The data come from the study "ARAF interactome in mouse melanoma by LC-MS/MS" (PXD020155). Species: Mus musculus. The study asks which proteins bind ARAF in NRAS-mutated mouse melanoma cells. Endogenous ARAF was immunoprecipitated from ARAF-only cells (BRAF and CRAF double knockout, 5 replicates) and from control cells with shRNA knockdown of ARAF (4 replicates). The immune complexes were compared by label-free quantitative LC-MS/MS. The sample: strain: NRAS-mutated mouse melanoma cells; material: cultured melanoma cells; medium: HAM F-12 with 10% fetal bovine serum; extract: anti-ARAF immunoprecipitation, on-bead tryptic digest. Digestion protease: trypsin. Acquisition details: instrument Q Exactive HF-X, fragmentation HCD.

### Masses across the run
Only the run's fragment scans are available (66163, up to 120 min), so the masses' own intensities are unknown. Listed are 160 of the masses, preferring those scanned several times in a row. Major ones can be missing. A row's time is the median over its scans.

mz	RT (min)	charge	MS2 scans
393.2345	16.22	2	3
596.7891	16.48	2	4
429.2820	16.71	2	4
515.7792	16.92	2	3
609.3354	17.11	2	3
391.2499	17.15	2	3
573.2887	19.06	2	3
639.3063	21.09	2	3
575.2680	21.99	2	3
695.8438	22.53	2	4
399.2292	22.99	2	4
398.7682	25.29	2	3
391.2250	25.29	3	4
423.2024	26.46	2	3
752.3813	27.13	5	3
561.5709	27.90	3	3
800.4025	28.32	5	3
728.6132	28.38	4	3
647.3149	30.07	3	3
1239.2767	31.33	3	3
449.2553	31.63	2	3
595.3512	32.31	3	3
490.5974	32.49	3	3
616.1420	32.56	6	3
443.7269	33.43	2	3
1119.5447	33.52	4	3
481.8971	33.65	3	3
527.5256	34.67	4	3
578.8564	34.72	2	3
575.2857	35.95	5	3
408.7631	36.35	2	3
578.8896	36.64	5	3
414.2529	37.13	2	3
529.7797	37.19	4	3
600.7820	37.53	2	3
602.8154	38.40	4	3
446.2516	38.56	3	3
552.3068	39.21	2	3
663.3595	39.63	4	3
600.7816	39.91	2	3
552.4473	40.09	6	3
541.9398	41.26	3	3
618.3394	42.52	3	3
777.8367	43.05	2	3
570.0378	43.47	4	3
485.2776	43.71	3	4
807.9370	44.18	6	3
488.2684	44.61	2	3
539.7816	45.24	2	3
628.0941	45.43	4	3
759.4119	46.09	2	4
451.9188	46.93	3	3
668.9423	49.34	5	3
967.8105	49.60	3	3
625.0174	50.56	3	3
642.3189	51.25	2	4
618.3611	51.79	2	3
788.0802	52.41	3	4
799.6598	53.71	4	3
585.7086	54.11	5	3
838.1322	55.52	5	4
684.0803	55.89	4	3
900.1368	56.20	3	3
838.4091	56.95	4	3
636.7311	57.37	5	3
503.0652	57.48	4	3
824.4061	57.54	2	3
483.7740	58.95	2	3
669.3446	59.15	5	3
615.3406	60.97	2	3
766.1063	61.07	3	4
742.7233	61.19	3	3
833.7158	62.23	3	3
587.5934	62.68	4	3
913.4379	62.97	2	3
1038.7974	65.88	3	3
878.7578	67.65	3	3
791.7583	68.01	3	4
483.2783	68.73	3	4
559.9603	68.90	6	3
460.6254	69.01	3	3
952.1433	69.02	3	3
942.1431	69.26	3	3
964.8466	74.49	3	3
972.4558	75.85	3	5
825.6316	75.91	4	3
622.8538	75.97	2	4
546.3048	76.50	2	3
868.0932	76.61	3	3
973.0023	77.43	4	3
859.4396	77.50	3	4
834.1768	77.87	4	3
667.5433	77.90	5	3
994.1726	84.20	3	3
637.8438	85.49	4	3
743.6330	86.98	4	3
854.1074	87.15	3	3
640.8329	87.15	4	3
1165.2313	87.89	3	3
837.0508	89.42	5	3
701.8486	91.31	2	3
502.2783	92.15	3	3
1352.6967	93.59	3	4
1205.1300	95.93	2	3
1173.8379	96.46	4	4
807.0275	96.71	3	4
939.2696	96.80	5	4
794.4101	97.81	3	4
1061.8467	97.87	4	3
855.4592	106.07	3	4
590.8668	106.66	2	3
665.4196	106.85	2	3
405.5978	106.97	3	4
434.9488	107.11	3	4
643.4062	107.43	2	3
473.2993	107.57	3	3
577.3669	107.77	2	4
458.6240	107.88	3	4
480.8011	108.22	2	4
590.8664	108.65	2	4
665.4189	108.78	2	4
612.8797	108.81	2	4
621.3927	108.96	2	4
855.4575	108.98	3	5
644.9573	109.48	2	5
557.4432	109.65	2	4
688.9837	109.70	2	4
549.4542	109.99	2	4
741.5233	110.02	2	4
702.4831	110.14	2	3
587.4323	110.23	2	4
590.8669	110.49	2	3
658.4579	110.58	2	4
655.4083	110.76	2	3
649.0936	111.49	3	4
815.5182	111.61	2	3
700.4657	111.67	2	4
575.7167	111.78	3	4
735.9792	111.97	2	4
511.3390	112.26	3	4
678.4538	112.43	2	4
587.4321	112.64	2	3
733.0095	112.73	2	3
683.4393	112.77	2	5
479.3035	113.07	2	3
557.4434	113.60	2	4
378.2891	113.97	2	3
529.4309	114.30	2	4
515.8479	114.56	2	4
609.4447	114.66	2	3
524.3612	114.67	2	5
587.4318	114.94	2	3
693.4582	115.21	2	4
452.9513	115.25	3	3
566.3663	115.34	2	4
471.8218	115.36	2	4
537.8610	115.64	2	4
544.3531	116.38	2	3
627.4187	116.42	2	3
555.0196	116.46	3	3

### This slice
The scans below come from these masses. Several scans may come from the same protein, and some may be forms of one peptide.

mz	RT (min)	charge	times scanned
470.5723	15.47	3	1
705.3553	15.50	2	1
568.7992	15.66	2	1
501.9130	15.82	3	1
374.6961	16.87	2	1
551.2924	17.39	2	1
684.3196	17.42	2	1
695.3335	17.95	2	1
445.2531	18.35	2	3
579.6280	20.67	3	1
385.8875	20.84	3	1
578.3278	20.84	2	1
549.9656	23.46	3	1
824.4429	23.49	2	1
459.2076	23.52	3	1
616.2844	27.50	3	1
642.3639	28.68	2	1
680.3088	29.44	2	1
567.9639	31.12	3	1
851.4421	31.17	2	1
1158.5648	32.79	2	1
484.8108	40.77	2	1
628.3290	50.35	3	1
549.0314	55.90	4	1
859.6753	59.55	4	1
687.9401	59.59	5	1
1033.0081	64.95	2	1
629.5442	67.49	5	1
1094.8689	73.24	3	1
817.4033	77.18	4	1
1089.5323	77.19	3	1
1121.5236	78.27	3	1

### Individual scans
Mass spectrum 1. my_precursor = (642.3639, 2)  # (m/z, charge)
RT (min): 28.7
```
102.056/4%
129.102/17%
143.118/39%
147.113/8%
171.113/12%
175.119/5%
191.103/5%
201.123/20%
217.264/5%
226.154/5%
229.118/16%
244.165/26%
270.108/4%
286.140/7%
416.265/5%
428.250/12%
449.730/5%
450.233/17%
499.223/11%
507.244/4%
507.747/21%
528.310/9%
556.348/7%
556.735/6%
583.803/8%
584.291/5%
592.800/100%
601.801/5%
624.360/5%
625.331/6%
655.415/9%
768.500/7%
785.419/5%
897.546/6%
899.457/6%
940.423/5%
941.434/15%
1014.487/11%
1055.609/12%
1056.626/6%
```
Leading candidate: VEGTEIVKPSPK 0.99
Assigned peaks: imm E 102.056, y1-H2O 129.102, y1 147.113, a2 201.123, y2-H2O 226.154, b2 229.118, y2 244.165, b3 286.140, y4 428.250, y10++ 528.310, y5 556.348, y6 655.415, y7 768.500, y8 897.546, y10 1055.609

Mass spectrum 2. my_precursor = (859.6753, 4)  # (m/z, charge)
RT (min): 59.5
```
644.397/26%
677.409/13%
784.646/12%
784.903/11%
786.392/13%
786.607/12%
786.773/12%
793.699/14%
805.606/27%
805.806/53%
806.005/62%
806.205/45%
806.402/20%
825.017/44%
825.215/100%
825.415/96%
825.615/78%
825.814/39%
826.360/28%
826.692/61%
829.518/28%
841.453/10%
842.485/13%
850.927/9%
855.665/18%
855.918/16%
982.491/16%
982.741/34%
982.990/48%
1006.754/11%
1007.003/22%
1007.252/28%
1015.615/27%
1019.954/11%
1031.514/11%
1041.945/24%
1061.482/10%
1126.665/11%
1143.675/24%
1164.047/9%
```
Leading candidate: WDKDDFESEEEDVKTTQPIQSVGKPSSIIK 0.60
Assigned peaks: y6 644.397, y13++ 677.409, y8 829.518, y16++ 842.485, y10 1015.615, b17++ 1041.945, y11 1143.675

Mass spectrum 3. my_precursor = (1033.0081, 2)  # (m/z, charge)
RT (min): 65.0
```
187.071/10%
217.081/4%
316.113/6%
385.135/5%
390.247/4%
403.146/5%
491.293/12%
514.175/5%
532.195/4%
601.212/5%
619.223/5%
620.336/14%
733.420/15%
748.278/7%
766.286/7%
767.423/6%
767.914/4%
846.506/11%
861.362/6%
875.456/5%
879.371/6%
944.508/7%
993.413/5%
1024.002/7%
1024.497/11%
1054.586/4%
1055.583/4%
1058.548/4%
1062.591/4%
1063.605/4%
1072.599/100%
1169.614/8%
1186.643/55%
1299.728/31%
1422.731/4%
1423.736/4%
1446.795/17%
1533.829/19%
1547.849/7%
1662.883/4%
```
Leading candidate: GEESESFLNPELLETSRK 0.99
Assigned peaks: b2 187.071, ES internal 217.081, b3 316.113, b4-H2O 385.135, y3 390.247, b4 403.146, y4 491.293, b5-H2O 514.175, b5 532.195, b6-H2O 601.212, b6 619.223, y5 620.336, y6 733.420, b7-H2O 748.278, b7 766.286, y13++ 767.423, y7 846.506, b8-H2O 861.362, y15++ 875.456, b8 879.371, b9 993.413, precursor-H2O++ 1024.002, precursor-NH3++ 1024.497, y9-H2O 1054.586, y9-NH3 1055.583, y9 1072.599, y10-NH3 1169.614, y10 1186.643, y11 1299.728, y12 1446.795, y13 1533.829, y14 1662.883

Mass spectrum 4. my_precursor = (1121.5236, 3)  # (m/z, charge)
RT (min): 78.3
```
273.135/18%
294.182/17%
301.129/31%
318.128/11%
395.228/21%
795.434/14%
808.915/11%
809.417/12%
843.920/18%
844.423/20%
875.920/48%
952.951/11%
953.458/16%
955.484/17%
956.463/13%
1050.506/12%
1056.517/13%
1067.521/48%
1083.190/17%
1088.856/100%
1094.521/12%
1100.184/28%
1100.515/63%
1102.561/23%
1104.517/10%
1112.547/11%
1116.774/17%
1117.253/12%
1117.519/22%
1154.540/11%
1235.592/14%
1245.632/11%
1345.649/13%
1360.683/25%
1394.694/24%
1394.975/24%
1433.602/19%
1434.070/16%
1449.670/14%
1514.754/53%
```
Leading candidate: TDTLFVLPSRDDAT[+79.9663]PVRDEPM[+15.9949]DAESITFK 0.65 / TDTLFVLPSRDDAT[+79.9663]PVRDEP[+15.9949]MDAESITFK 0.20
The peaks do not settle the modification site.
Assigned peaks, assuming the first: y2 294.182, b3 318.128, y3 395.228, y7 795.434, y15-CH4SO++ 843.920, y15-CH4SO++ iso1 844.423, y15++ 875.920, y17-H3PO4++ 952.951, y17-H3PO4++ iso1 953.458, precursor-H3PO4+++ 1088.856, precursor-CH4SO+++ 1100.184, precursor-CH4SO+++ iso1 1100.515, y10 1154.540, b22-H3PO4++ 1235.592, b11 1245.632, b12 1360.683, b14-H3PO4 1514.754

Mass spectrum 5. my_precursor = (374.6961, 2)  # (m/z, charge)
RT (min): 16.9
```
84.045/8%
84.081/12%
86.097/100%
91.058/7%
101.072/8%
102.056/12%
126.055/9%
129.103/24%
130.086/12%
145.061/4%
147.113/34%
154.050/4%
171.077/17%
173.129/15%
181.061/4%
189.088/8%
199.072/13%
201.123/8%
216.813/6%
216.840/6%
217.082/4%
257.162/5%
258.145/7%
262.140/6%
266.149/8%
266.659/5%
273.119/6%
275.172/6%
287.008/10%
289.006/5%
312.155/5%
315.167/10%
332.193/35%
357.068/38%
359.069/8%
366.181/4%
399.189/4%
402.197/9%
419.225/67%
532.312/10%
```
Leading candidate: ESLSGQK 0.99
Assigned peaks: imm E-H2O 84.045, imm K-NH3 84.081, imm L/I 86.097, imm Q 101.072, a1 102.056, y1-H2O 129.103, y1-NH3 130.086, SG internal 145.061, y1 147.113, SL-CO internal 173.129, a2 189.088, b2-H2O 199.072, SL internal 201.123, b2 217.082, y2-H2O 257.162, y2-NH3 258.145, y5++ 266.659, SGQ internal 273.119, y2 275.172, b3-H2O 312.155, y3-NH3 315.167, y3 332.193, precursor-NH3++ 366.181, b4-H2O 399.189, y4-NH3 402.197, y4 419.225, y5 532.312

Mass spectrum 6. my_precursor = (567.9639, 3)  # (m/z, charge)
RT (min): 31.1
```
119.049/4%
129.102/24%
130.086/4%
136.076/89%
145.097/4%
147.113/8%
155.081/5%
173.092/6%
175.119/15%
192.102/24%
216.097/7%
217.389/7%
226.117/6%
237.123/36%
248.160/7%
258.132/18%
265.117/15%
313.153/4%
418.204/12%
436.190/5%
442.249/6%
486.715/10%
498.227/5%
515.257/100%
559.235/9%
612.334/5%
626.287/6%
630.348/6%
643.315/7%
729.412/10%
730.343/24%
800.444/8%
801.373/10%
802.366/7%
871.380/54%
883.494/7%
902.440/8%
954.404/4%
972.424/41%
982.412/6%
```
Leading candidate: AKESLTVATASQPGADR 0.99
Assigned peaks: y1 175.119, PGA internal 226.117, y5++ 258.132, y6-H2O++ 313.153, y4 418.204, b9-H2O++ 442.249, y5-NH3 498.227, y5 515.257, b6-H2O 612.334, y6-NH3 626.287, b6 630.348, y6 643.315, b7 729.412, y7 730.343, b8 800.444, b9-H2O 883.494, y9 902.440

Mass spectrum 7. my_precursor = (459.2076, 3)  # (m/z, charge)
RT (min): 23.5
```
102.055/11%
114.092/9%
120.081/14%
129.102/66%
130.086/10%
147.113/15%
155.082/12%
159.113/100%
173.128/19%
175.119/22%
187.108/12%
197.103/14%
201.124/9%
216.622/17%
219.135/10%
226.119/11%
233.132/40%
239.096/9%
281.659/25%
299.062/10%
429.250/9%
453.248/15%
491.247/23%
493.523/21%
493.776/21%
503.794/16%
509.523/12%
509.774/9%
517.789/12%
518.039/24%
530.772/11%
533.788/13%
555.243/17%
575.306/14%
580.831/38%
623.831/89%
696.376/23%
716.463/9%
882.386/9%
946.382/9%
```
Leading candidate: SVDKDFESSSM[+15.9949]K 0.90
Assigned peaks: imm E 102.055, imm F 120.081, y1-H2O 129.102, y1-NH3 130.086, y1 147.113, a2 159.113, b2 187.108, y5-CH4SO 491.247, y5 555.243, y8-CH4SO 882.386, y8 946.382

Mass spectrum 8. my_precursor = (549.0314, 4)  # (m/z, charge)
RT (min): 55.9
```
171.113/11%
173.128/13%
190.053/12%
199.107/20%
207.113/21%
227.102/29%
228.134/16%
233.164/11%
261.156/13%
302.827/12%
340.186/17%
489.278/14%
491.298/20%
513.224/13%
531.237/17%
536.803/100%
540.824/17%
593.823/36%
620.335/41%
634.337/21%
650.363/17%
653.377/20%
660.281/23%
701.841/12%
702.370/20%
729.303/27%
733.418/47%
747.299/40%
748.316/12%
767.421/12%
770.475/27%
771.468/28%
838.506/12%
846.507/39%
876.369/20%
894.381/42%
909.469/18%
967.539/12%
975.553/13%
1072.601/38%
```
Compared with scan 3, the neutral mass is about 128.09 Da heavier. Shared peaks include that scan's y4, y5, y6, y7, y9 and y13++. Moved by the same mass: scan 3's b4 to 531.237 (b5 here), b5 to 660.281 (b6 here), b7 to 894.381 (b8 here).
Leading candidate: KGEESESFLNPELLETSRK 0.99
Assigned peaks: PE-CO internal 199.107, PE internal 227.102, LN internal 228.134, PEL internal 340.186, y4 491.298, b5-H2O 513.224, b5 531.237, y9++ 536.803, y10++ 593.823, y5 620.335, y11++ 650.363, b6 660.281, b7-H2O 729.303, y6 733.418, y13++ 767.421, y7 846.507, b8-H2O 876.369, b8 894.381, y8 975.553, y9 1072.601

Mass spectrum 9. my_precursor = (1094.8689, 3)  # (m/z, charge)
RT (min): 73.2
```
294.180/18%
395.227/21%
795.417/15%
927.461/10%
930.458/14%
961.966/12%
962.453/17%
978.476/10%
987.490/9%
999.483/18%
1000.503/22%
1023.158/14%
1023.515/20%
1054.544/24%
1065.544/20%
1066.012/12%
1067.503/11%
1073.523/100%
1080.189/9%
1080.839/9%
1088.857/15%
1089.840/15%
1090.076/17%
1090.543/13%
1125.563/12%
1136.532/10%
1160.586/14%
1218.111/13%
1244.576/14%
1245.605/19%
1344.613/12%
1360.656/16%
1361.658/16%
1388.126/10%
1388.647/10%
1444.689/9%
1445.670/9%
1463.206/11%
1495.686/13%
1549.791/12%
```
Leading candidate: TDTLFVLPSRDDATPVRDEPM[+15.9949]DAESITFK 0.90
Assigned peaks: y2 294.180, y3 395.227, y7 795.417, y17++ 961.966, b18++ 1000.503, precursor-CH4SO+++ 1073.523, precursor-H2O+++ 1088.857, y10-H2O 1136.532, b22++ 1244.576, b24++ 1344.613, b12 1360.656, b12 iso1 1361.658, b25++ 1388.126, b26++ 1444.689

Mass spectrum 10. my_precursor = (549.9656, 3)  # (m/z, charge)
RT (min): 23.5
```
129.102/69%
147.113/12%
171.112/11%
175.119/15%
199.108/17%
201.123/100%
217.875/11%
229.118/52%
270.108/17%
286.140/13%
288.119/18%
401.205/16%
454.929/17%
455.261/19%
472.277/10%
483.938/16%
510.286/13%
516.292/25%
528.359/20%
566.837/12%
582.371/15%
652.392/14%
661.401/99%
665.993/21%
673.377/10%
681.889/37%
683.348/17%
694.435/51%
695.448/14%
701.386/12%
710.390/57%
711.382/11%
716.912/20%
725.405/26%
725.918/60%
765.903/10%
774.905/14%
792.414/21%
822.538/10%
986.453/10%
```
Relative to scan 1, the neutral mass is about 364.16 Da heavier. Recurring here: that scan's b2, b3 and y1. Shifted by that mass, divided by the ion's charge: scan 1's y4 to 792.414 (y6 here), y10++ to 710.390 (y12++ here).
Leading candidate: VEGTEIVKPS[+79.9663]PKRK 0.98
Assigned peaks: y1-H2O 129.102, y1 147.113, a2 201.123, b2 229.118, EGT-H2O internal 270.108, b3 286.140, EGT internal 288.119, GTEI internal 401.205, y8++ 510.286, y4 528.359, y9++ 566.837, y10-H3PO4++ 582.371, y12-H3PO4++ 661.401, y11-NH3++ 673.377, y11++ 681.889, y6-H3PO4 694.435, y12-H2O++ 701.386, y12++ 710.390, y13-H3PO4++ 725.918, y13-H2O++ 765.903, y13++ 774.905, y6 792.414, y7-H3PO4 822.538

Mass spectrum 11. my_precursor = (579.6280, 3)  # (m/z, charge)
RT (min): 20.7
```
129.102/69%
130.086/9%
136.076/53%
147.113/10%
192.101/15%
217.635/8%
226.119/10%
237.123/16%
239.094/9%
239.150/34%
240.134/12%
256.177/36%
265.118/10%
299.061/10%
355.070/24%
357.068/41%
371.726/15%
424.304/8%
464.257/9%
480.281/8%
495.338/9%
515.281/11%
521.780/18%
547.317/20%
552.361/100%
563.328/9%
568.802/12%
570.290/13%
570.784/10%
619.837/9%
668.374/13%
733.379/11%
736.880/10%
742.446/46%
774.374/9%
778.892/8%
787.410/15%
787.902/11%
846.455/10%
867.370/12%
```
Leading candidate: YTEKESEQPEKLQK 0.90
Assigned peaks: y1-H2O 129.102, y1-NH3 130.086, imm Y 136.076, y1 147.113, a2 237.123, b2 265.118, y6++ 371.726, y12++ 736.880, y6 742.446, y13-NH3++ 778.892, y13++ 787.410, b7 867.370

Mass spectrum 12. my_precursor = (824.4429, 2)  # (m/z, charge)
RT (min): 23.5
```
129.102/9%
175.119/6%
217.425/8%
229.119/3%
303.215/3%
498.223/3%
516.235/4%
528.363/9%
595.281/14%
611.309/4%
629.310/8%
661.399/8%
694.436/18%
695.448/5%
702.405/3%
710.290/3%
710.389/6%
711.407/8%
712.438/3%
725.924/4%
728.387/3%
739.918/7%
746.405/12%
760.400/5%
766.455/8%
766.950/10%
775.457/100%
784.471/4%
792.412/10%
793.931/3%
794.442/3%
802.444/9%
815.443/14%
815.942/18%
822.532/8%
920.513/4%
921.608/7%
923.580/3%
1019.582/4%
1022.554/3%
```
The same neutral mass as scan 10, at another charge and at about the same time. The peaks in common include that scan's b2, y4, y6 and y12++.
Leading candidate: VEGTEIVKPS[+79.9663]PKRK 0.98
Assigned peaks: y1-H2O 129.102, b2 229.119, y2 303.215, b5-H2O 498.223, b5 516.235, y4 528.363, b6-H2O 611.309, b6 629.310, y12-H3PO4++ 661.399, y6-H3PO4 694.436, b13-H3PO4++ 702.405, y12++ 710.389, y13-H3PO4++ 725.924, b7 728.387, precursor-H3PO4++ 775.457, y6 792.412, precursor-H2O++ 815.443, precursor-NH3++ 815.942, y7-H3PO4 822.532, y7 920.513, y8-H3PO4 921.608, y8 1019.582, b10-H3PO4 1022.554

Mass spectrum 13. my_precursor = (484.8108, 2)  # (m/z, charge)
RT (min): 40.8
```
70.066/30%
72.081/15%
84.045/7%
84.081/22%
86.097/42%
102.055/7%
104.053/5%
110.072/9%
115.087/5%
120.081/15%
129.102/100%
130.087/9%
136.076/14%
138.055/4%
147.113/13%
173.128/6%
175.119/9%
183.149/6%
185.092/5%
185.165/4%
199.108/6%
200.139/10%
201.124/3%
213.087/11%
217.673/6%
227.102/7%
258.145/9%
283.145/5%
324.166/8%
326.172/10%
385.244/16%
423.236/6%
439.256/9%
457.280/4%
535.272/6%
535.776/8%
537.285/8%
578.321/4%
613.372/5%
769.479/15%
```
Leading candidate: AKPIDLLAK 0.90
Assigned peaks: imm P 70.066, imm K-NH3 84.081, imm L/I 86.097, y1-H2O 129.102, y1-NH3 130.087, y1 147.113, b2 200.139, y2-NH3 201.124, PID internal 326.172, y7++ 385.244, PIDL internal 439.256, y7 769.479

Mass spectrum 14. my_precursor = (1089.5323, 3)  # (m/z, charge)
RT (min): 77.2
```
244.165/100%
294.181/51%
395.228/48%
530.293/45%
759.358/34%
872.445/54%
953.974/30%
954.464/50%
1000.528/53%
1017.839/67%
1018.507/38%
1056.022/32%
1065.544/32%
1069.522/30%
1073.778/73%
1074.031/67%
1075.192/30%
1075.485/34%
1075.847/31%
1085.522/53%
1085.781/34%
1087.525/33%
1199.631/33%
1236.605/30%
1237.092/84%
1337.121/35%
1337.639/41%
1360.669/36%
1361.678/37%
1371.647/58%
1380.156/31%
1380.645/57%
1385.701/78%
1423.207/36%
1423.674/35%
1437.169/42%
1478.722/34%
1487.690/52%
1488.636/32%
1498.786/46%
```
Relative to scan 9, the neutral mass is about 16.01 Da lighter. Recurring here: scan 9's b12, y2 and y3. Shifted by that mass, divided by the ion's charge: that scan's y17++ to 953.974.
Leading candidate: TDTLFVLPSRDDATPVRDEPMDAESITFK 0.60
Assigned peaks: y2 294.181, y3 395.228, y17++ 953.974, b19-H2O++ 1056.022, b22++ 1236.605, b12 1360.669, b12 iso1 1361.678, b25-NH3++ 1371.647, b25++ 1380.156, b27-NH3++ 1478.722

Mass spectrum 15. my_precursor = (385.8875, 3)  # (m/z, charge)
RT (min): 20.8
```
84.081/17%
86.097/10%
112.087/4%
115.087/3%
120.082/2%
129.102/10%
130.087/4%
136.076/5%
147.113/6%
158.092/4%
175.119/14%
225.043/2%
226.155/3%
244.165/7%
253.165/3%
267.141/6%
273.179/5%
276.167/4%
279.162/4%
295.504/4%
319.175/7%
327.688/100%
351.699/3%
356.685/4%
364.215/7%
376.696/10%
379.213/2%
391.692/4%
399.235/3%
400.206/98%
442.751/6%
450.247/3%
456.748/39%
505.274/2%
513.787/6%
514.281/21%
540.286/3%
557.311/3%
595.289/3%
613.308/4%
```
Leading candidate: LREERDLPK 0.99
Assigned peaks: imm K-NH3 84.081, imm L/I 86.097, imm R-NH3 112.087, y1-H2O 129.102, y1-NH3 130.087, y1 147.113, y2-H2O 226.155, y2 244.165, b2-NH3 253.165, y6++ 379.213, b6-NH3++ 391.692, b3 399.235, b6++ 400.206, b7++ 456.748, b8++ 505.274

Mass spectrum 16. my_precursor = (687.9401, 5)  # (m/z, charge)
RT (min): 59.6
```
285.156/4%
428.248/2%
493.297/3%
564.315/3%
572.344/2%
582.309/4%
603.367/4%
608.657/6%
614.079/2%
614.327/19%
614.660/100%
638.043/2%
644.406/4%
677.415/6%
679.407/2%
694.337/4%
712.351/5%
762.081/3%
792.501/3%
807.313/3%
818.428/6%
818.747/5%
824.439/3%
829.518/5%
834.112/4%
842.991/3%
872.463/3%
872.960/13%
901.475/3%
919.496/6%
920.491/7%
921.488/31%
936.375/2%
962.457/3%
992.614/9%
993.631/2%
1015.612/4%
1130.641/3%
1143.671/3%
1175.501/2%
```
Leading candidate: WDKDDFESEEEDVKTTQPIQSVGKPSSIIK 0.60
Assigned peaks: y11++ 572.344, y6 644.406, y13++ 677.415, y21+++ 762.081, y8 829.518, y23+++ 834.112, b7 936.375, y10 1015.612, y11 1143.671

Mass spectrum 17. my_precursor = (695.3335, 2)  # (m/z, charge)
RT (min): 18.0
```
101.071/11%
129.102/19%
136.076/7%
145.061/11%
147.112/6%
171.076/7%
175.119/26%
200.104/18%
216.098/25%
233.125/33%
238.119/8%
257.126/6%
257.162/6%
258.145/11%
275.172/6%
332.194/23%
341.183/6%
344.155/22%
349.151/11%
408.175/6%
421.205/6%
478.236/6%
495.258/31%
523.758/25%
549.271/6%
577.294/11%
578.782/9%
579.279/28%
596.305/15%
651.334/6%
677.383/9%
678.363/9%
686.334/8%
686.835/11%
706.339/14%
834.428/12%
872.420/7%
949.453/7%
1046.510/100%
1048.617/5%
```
Leading candidate: SGAQPDKESTVDR 0.99
Assigned peaks: imm Q 101.071, b2 145.061, y1 175.119, AQ internal 200.104, b3 216.098, GAQ internal 257.126, KE internal 258.145, PDK internal 341.183, b4 344.155, y9++ 523.758, y5 577.294, y10-H2O++ 578.782, y10-NH3++ 579.279, precursor-H2O++ 686.334, precursor-H2O++ iso1 686.835, y6 706.339, y7 834.428, y8 949.453, y9 1046.510

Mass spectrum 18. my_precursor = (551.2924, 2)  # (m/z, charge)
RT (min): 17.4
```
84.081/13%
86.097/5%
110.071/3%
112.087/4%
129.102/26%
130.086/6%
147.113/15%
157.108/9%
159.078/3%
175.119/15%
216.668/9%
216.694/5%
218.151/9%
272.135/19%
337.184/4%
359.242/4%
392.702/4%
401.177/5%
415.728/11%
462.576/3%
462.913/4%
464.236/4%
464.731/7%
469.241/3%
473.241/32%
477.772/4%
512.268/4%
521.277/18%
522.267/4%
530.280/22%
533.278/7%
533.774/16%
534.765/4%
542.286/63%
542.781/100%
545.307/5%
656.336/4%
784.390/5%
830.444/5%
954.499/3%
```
Leading candidate: RDERGELAR 0.99
Assigned peaks: imm L/I 86.097, imm R-NH3 112.087, y1-H2O 157.108, y1 175.119, b2 272.135, y3 359.242, b3 401.177, y7++ 415.728, b8++ 464.236, y8-NH3++ 464.731, y8++ 473.241, precursor-H2O++ 542.286, precursor-NH3++ 542.781, y5 545.307, y7 830.444

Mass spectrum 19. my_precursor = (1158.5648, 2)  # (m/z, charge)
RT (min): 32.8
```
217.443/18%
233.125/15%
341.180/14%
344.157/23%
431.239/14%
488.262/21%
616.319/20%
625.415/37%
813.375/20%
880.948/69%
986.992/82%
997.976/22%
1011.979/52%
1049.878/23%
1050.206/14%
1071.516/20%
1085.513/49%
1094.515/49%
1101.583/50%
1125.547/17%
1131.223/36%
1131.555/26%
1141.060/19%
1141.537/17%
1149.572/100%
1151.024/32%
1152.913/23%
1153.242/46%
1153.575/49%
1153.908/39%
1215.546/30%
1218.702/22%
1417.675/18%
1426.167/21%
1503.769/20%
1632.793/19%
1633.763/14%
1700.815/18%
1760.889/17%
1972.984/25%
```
Against scan 17, the neutral mass is about 926.46 Da heavier. Recurring here: scan 17's b4. Shifted by that mass: that scan's y1 to 1101.583 (y9 here), y5 to 1503.769 (y13 here), y6 to 1632.793 (y14 here), y7 to 1760.889 (y15 here), y9 to 1972.984 (y17 here).
Leading candidate: SGAQPDKESTVDRLSEQGHFK 0.99
Assigned peaks: PDK internal 341.180, b4 344.157, y3 431.239, y4 488.262, y5 616.319, b8 813.375, y15++ 880.948, y17++ 986.992, b19++ 1011.979, b20++ 1085.513, y9 1101.583, precursor-H2O++ 1149.572, b12 1215.546, y13 1503.769, y14 1632.793, b16 1700.815, y15 1760.889, y17 1972.984

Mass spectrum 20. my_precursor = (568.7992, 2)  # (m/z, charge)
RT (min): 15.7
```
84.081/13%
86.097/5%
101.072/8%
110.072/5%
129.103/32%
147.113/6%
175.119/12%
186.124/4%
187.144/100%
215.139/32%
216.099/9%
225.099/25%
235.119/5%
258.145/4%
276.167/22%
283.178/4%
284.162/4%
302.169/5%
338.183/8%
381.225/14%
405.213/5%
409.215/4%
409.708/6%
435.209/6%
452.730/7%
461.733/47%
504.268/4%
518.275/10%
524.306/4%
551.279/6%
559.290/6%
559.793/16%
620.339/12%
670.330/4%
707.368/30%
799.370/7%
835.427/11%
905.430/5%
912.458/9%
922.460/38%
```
Leading candidate: TLSQSSKETR 0.99
Assigned peaks: imm K-NH3 84.081, imm L/I 86.097, imm Q 101.072, y1 175.119, a2 187.144, b2 215.139, SQ internal 216.099, KE internal 258.145, y2 276.167, b3-H2O 284.162, b3 302.169, y3 405.213, y7-H2O++ 409.215, y7-NH3++ 409.708, y8-H2O++ 452.730, y8++ 461.733, y9++ 518.275, precursor-H2O++ 559.793, y5 620.339, y6 707.368, y7 835.427, y8-NH3 905.430, y8 922.460

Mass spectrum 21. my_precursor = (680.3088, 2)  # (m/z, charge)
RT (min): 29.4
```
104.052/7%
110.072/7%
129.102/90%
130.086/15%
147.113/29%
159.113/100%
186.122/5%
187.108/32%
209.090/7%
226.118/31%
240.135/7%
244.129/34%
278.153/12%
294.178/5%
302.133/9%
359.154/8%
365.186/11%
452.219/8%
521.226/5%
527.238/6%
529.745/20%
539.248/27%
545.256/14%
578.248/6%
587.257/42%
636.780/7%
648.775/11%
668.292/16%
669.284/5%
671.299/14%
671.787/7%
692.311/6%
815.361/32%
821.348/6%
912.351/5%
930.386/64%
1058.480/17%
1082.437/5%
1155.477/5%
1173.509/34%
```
Against scan 7, this peptide measures about 16.00 Da lighter. Recurring here: scan 7's b2 and y1. Shifted by that mass: scan 7's y5 to 539.248, y8 to 930.386.
Leading candidate: SVDKDFESSSMK 0.99
Assigned peaks: imm M 104.052, y1-H2O 129.102, y1-NH3 130.086, y1 147.113, a2 159.113, b2 187.108, DK internal 244.129, y2 278.153, b3 302.133, DKD internal 359.154, y3 365.186, y4 452.219, y9-NH3++ 521.226, y9++ 529.745, y5 539.248, b5 545.256, y10-H2O++ 578.248, y10++ 587.257, y6 668.292, precursor-H2O++ 671.299, y7 815.361, y8 930.386, y9 1058.480, y10 1173.509

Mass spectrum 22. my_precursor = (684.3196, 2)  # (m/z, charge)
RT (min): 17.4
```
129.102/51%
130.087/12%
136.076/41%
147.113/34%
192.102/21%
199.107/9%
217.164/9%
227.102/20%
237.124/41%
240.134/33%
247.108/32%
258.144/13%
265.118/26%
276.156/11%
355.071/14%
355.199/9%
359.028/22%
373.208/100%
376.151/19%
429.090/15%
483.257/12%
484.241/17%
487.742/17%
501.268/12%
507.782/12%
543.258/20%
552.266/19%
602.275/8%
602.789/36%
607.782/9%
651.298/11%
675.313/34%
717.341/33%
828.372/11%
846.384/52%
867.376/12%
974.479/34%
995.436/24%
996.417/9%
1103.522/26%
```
Relative to scan 11, this peptide measures about 369.24 Da lighter. The peaks in common include that scan's b2, b7 and y1. Moved by the same mass, divided by the ion's charge: that scan's y6 to 373.208 (y3 here), y12++ to 552.266 (y9++ here), y13++ to 602.789 (y10++ here).
Leading candidate: YTEKESEQPEK 0.99
Assigned peaks: y1-H2O 129.102, y1-NH3 130.087, imm Y 136.076, y1 147.113, PE-CO internal 199.107, PE internal 227.102, a2 237.124, b2-H2O 247.108, y2-H2O 258.144, b2 265.118, y2 276.156, y3-H2O 355.199, y3 373.208, b3-H2O 376.151, y4-H2O 483.257, y4-NH3 484.241, y8++ 487.742, y4 501.268, y9-H2O++ 543.258, y9++ 552.266, y10++ 602.789, b5 651.298, precursor-H2O++ 675.313, y6 717.341, y7-H2O 828.372, y7 846.384, b7 867.376, y8 974.479, b8 995.436, y9 1103.522

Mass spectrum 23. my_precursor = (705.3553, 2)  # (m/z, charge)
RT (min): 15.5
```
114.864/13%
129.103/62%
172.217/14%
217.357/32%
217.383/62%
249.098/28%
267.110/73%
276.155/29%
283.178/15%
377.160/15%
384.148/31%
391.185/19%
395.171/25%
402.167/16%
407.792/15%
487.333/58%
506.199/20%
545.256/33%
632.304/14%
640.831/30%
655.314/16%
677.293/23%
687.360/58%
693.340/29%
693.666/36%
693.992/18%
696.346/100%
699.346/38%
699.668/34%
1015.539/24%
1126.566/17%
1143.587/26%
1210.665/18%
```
Leading candidate: EHQEAKPAKDEK 0.99
Assigned peaks: y1-H2O 129.103, b2-H2O 249.098, b2 267.110, y2 276.155, b3-H2O 377.160, y3 391.185, b3 395.171, b4-H2O 506.199, b11++ 632.304, y11++ 640.831, y6 687.360, precursor-H2O++ 696.346, y9 1015.539, y10-NH3 1126.566, y10 1143.587

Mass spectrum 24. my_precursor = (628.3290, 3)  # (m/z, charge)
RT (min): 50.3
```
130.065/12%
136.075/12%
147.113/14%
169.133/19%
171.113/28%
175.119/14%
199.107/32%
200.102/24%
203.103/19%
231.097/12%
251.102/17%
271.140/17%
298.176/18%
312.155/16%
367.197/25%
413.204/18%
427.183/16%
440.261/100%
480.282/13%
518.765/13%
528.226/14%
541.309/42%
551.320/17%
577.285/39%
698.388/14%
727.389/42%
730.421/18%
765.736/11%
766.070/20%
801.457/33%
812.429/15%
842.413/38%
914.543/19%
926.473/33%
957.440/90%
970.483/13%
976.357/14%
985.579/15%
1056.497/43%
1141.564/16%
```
Leading candidate: TEAQKELLDTELDLHK 0.90
Assigned peaks: y1 147.113, a2 203.103, b2 231.097, b5-NH3++ 271.140, y12++ 727.389, y8 970.483
Probably co-isolated: TPVDDWTPPAR/2 at m/z 627.81, with y1 175.119, b2 199.107, b3 298.176, b4 413.204, y4 440.261, b5 528.226, y5 541.309, y7 842.413, y8 957.440

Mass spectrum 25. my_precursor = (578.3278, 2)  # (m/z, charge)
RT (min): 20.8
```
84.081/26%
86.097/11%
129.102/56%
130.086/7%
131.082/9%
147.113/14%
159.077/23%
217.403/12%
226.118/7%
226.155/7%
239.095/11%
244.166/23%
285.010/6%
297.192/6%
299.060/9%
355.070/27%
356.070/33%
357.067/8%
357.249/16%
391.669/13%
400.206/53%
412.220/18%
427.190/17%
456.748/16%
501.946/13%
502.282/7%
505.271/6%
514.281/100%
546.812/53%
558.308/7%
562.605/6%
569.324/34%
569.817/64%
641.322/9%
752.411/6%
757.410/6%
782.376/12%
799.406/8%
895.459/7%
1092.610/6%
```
The same neutral mass as scan 15, in a different charge state and at about the same time. Shared peaks include that scan's b6++, b7++, b8++, y1 and y2.
Leading candidate: LREERDLPK 0.98
Assigned peaks: imm K-NH3 84.081, imm L/I 86.097, y1-H2O 129.102, y1-NH3 130.086, y1 147.113, y2-H2O 226.155, y2 244.166, y3 357.249, b6++ 400.206, b7++ 456.748, b8++ 505.271, precursor-H2O++ 569.324, precursor-NH3++ 569.817, b6-NH3 782.376, b6 799.406, b7-NH3 895.459

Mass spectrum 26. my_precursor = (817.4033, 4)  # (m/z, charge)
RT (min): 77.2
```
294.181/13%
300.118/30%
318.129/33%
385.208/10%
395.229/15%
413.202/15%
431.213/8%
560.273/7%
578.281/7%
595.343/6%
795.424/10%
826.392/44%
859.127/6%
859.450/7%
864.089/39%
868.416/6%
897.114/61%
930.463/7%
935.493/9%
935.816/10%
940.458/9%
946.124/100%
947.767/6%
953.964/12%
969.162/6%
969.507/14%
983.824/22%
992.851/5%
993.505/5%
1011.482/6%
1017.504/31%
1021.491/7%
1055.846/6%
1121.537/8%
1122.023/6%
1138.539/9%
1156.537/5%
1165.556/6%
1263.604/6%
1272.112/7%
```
Compared with scan 9, the neutral mass is about 16.00 Da lighter. Shared peaks include that scan's y2, y3 and y7. Shifted by that mass, divided by the ion's charge: that scan's y17++ to 953.964.
Leading candidate: TDTLFVLPSRDDATPVRDEPMDAESITFK 0.99
Assigned peaks: y2 294.181, b3-H2O 300.118, b3 318.129, y3 395.229, b4-H2O 413.202, b4 431.213, b5-H2O 560.273, b5 578.281, y5 595.343, y7 795.424, y22+++ 826.392, y23+++ 864.089, y24+++ 897.114, y25+++ 946.124, y17++ 953.964, y26+++ 983.824, y18++ 1011.482, y27+++ 1017.504, y28+++ 1055.846, y10 1138.539, b23-NH3++ 1263.604, b23++ 1272.112

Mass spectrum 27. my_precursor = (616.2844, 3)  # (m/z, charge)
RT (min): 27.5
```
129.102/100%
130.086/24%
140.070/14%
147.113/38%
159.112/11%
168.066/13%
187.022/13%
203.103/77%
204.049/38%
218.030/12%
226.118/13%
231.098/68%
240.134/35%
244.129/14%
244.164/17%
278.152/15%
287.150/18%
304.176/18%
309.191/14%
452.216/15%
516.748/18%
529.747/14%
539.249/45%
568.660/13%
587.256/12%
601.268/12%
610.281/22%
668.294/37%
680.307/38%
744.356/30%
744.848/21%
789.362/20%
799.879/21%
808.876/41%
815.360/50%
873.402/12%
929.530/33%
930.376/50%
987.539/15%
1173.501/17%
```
Relative to scan 21, the neutral mass is about 487.23 Da heavier. Shared peaks include that scan's y4, y5, y6, y7, y8, y9++, y10 and y10++. Shifted by that mass: that scan's b3 to 789.362 (b7 here).
Leading candidate: TEEKSVDKDFESSSMK 0.99
Assigned peaks: y1-H2O 129.102, y1-NH3 130.086, y1 147.113, a2 203.103, b2 231.098, DK internal 244.129, y2 278.152, y4 452.216, b9++ 516.748, y9++ 529.747, y5 539.249, y10++ 587.256, precursor-H2O+++ 610.281, y6 668.294, y12++ 680.307, y13++ 744.356, b7 789.362, y14-H2O++ 799.879, y14++ 808.876, y7 815.360, y15++ 873.402, y8 930.376, y10 1173.501

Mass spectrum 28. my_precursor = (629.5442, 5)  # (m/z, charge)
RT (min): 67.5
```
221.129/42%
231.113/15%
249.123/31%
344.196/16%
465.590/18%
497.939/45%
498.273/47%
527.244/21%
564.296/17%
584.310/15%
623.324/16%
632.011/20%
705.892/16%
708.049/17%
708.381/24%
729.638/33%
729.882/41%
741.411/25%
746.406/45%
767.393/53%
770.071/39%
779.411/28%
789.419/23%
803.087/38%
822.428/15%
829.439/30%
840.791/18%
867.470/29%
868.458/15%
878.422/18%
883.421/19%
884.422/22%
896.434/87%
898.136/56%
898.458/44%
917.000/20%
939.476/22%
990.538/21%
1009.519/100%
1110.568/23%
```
Leading candidate: LLTAHELPLDAHVLEPHEDLQRLQLSR 0.60
Assigned peaks: y11+++ 465.590, y12+++ 497.939, y12+++ iso1 498.273, y25^5 584.310, b13++ 705.892, y12++ 746.406, y20+++ 789.419, y14++ 867.470, y15++ 917.000, b26+++ 990.538

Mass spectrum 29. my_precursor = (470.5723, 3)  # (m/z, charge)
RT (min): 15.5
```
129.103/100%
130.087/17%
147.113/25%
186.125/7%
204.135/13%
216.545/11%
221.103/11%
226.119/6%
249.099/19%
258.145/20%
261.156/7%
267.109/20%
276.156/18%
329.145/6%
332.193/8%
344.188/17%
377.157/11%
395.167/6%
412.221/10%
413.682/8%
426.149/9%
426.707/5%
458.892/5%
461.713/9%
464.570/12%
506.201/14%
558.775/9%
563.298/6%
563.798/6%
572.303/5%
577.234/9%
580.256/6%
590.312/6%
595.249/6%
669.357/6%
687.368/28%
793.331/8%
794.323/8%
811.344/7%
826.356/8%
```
The same neutral mass as scan 23, at another charge and at about the same time. The peaks in common include scan 23's b2, b3, y2 and y6.
Leading candidate: EHQEAKPAKDEK 0.99
Assigned peaks: y1-H2O 129.103, y1-NH3 130.087, y1 147.113, b2-H2O 249.099, y2-H2O 258.145, b2 267.109, y2 276.156, QEA internal 329.145, y6++ 344.188, b3-H2O 377.157, b3 395.167, PAKD internal 412.221, precursor-H2O+++ 464.570, b4-H2O 506.201, b10-H2O++ 558.775, y10-H2O++ 563.298, y10-H2O++ iso1 563.798, y10++ 572.303, b5-H2O 577.234, y5 590.312, b5 595.249, y6-H2O 669.357, y6 687.368

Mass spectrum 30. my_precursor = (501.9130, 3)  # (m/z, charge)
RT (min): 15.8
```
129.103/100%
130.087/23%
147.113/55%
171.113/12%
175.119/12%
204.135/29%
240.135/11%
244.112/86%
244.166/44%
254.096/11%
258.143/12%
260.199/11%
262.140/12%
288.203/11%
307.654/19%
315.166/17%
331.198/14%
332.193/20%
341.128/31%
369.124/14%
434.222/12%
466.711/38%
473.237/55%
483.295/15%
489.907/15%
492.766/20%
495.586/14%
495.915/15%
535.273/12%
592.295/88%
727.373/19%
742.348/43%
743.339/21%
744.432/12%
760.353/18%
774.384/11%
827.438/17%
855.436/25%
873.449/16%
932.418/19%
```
Leading candidate: SKEKESENVPGDGK 0.90
Assigned peaks: y1-H2O 129.103, y1-NH3 130.087, y1 147.113, y2 204.135, y5 473.237, precursor-H2O+++ 495.915

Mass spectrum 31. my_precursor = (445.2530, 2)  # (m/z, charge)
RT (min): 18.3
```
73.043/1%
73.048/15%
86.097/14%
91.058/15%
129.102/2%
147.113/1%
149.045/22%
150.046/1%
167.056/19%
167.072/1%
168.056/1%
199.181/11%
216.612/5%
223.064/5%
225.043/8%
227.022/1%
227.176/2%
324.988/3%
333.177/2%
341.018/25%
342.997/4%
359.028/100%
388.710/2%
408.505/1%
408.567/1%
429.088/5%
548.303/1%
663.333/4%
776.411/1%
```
Leading candidate: LLDSKGEK 0.90
Assigned peaks: imm L/I 86.097, y1-H2O 129.102, y1 147.113, a2 199.181, b2 227.176, y3 333.177, y7++ 388.710, y5 548.303, y6 663.333, y7 776.411

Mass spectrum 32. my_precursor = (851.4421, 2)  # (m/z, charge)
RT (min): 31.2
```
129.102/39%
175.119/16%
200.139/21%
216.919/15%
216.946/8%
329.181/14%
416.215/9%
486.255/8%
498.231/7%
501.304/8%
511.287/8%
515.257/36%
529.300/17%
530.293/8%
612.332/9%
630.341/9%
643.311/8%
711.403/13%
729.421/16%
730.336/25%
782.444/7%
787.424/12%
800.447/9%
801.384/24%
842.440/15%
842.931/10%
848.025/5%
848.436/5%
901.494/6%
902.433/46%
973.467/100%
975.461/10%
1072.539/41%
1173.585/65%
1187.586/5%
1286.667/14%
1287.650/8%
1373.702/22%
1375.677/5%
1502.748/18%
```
Same neutral mass as scan 6, at another charge and at about the same time. Recurring here: that scan's b6, b7, b8, y1, y5, y6 and y9.
Leading candidate: AKESLTVATASQPGADR 0.99
Assigned peaks: y1 175.119, b2 200.139, b3 329.181, b4 416.215, y5-NH3 498.231, a5 501.304, b5-H2O 511.287, y5 515.257, b5 529.300, b11++ 530.293, b6-H2O 612.332, b6 630.341, y6 643.311, b7-H2O 711.403, b7 729.421, b8-H2O 782.444, b8 800.447, y8 801.384, precursor-H2O++ 842.440, precursor-NH3++ 842.931, b9 901.494, y9 902.433, y10 973.467, y11 1072.539, y12 1173.585, y13 1286.667, y14 1373.702, y15 1502.748

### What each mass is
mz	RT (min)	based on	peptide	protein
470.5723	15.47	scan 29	EHQEAKPAKDEK	Rbbp6
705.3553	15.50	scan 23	EHQEAKPAKDEK	Rbbp6
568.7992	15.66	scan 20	TLSQSSKETR	Rbbp6
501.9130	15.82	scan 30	SKEKESENVPGDGK	Rbbp6
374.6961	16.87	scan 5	ESLSGQK	Rbbp6
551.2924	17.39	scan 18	RDERGELAR	Rbbp6
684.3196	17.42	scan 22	YTEKESEQPEK	Rbbp6
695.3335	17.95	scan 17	SGAQPDKESTVDR	Rbbp6
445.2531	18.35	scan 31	LLDSKGEK	Rbbp6
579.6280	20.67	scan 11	YTEKESEQPEKLQK	Rbbp6
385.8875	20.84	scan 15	LREERDLPK	Rbbp6
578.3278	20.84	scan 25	LREERDLPK	Rbbp6
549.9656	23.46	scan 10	VEGTEIVKPS[+79.9663]PKRK	Rbbp6
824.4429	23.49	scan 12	VEGTEIVKPS[+79.9663]PKRK	Rbbp6
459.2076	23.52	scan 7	SVDKDFESSSM[+15.9949]K	Rbbp6
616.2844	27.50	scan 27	TEEKSVDKDFESSSMK	Rbbp6
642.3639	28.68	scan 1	VEGTEIVKPSPK	Rbbp6
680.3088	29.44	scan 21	SVDKDFESSSMK	Rbbp6
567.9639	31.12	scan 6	AKESLTVATASQPGADR	Rbbp6
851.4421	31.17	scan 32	AKESLTVATASQPGADR	Rbbp6
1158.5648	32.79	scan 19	SGAQPDKESTVDRLSEQGHFK	Rbbp6
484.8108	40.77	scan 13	AKPIDLLAK	Cactin
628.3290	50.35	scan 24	TEAQKELLDTELDLHK	Rbm27
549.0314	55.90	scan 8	KGEESESFLNPELLETSRK	Rbbp6
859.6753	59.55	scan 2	WDKDDFESEEEDVKTTQPIQSVGKPSSIIK (uncertain)	Rbbp6, if the peptide is right
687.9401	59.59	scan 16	WDKDDFESEEEDVKTTQPIQSVGKPSSIIK (uncertain)	Rbbp6, if the peptide is right
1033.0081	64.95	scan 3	GEESESFLNPELLETSRK	Rbbp6
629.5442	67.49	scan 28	LLTAHELPLDAHVLEPHEDLQRLQLSR (uncertain)	Cactin, if the peptide is right
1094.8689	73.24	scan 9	TDTLFVLPSRDDATPVRDEPM[+15.9949]DAESITFK	Rbbp6
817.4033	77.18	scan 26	TDTLFVLPSRDDATPVRDEPMDAESITFK	Rbbp6
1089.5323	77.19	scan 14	TDTLFVLPSRDDATPVRDEPMDAESITFK (uncertain)	Rbbp6, if the peptide is right
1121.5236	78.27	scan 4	TDTLFVLPSRDDAT[+79.9663]PVRDEPM[+15.9949]DAESITFK (site uncertain)	Rbbp6

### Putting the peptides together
- Scans 1, 3, 4, 5, 6, 7, 8, 9, 10, 11, 12, 15, 17, 18, 19, 20, 21, 22, 23, 25, 26, 27, 29, 30, 31 and 32: 19 peptides of E3 ubiquitin-protein ligase RBBP6 (Rbbp6, P97868). These scans cover residues 917-930, 942-960, 972-1000, 1099-1110, 1139-1146, 1151-1166, 1170-1183, 1363-1376, 1422-1452, 1489-1497, 1507-1513, 1516-1524 and 1673-1689 of its 1790 residues. Scans 2, 14 and 16 may belong here too.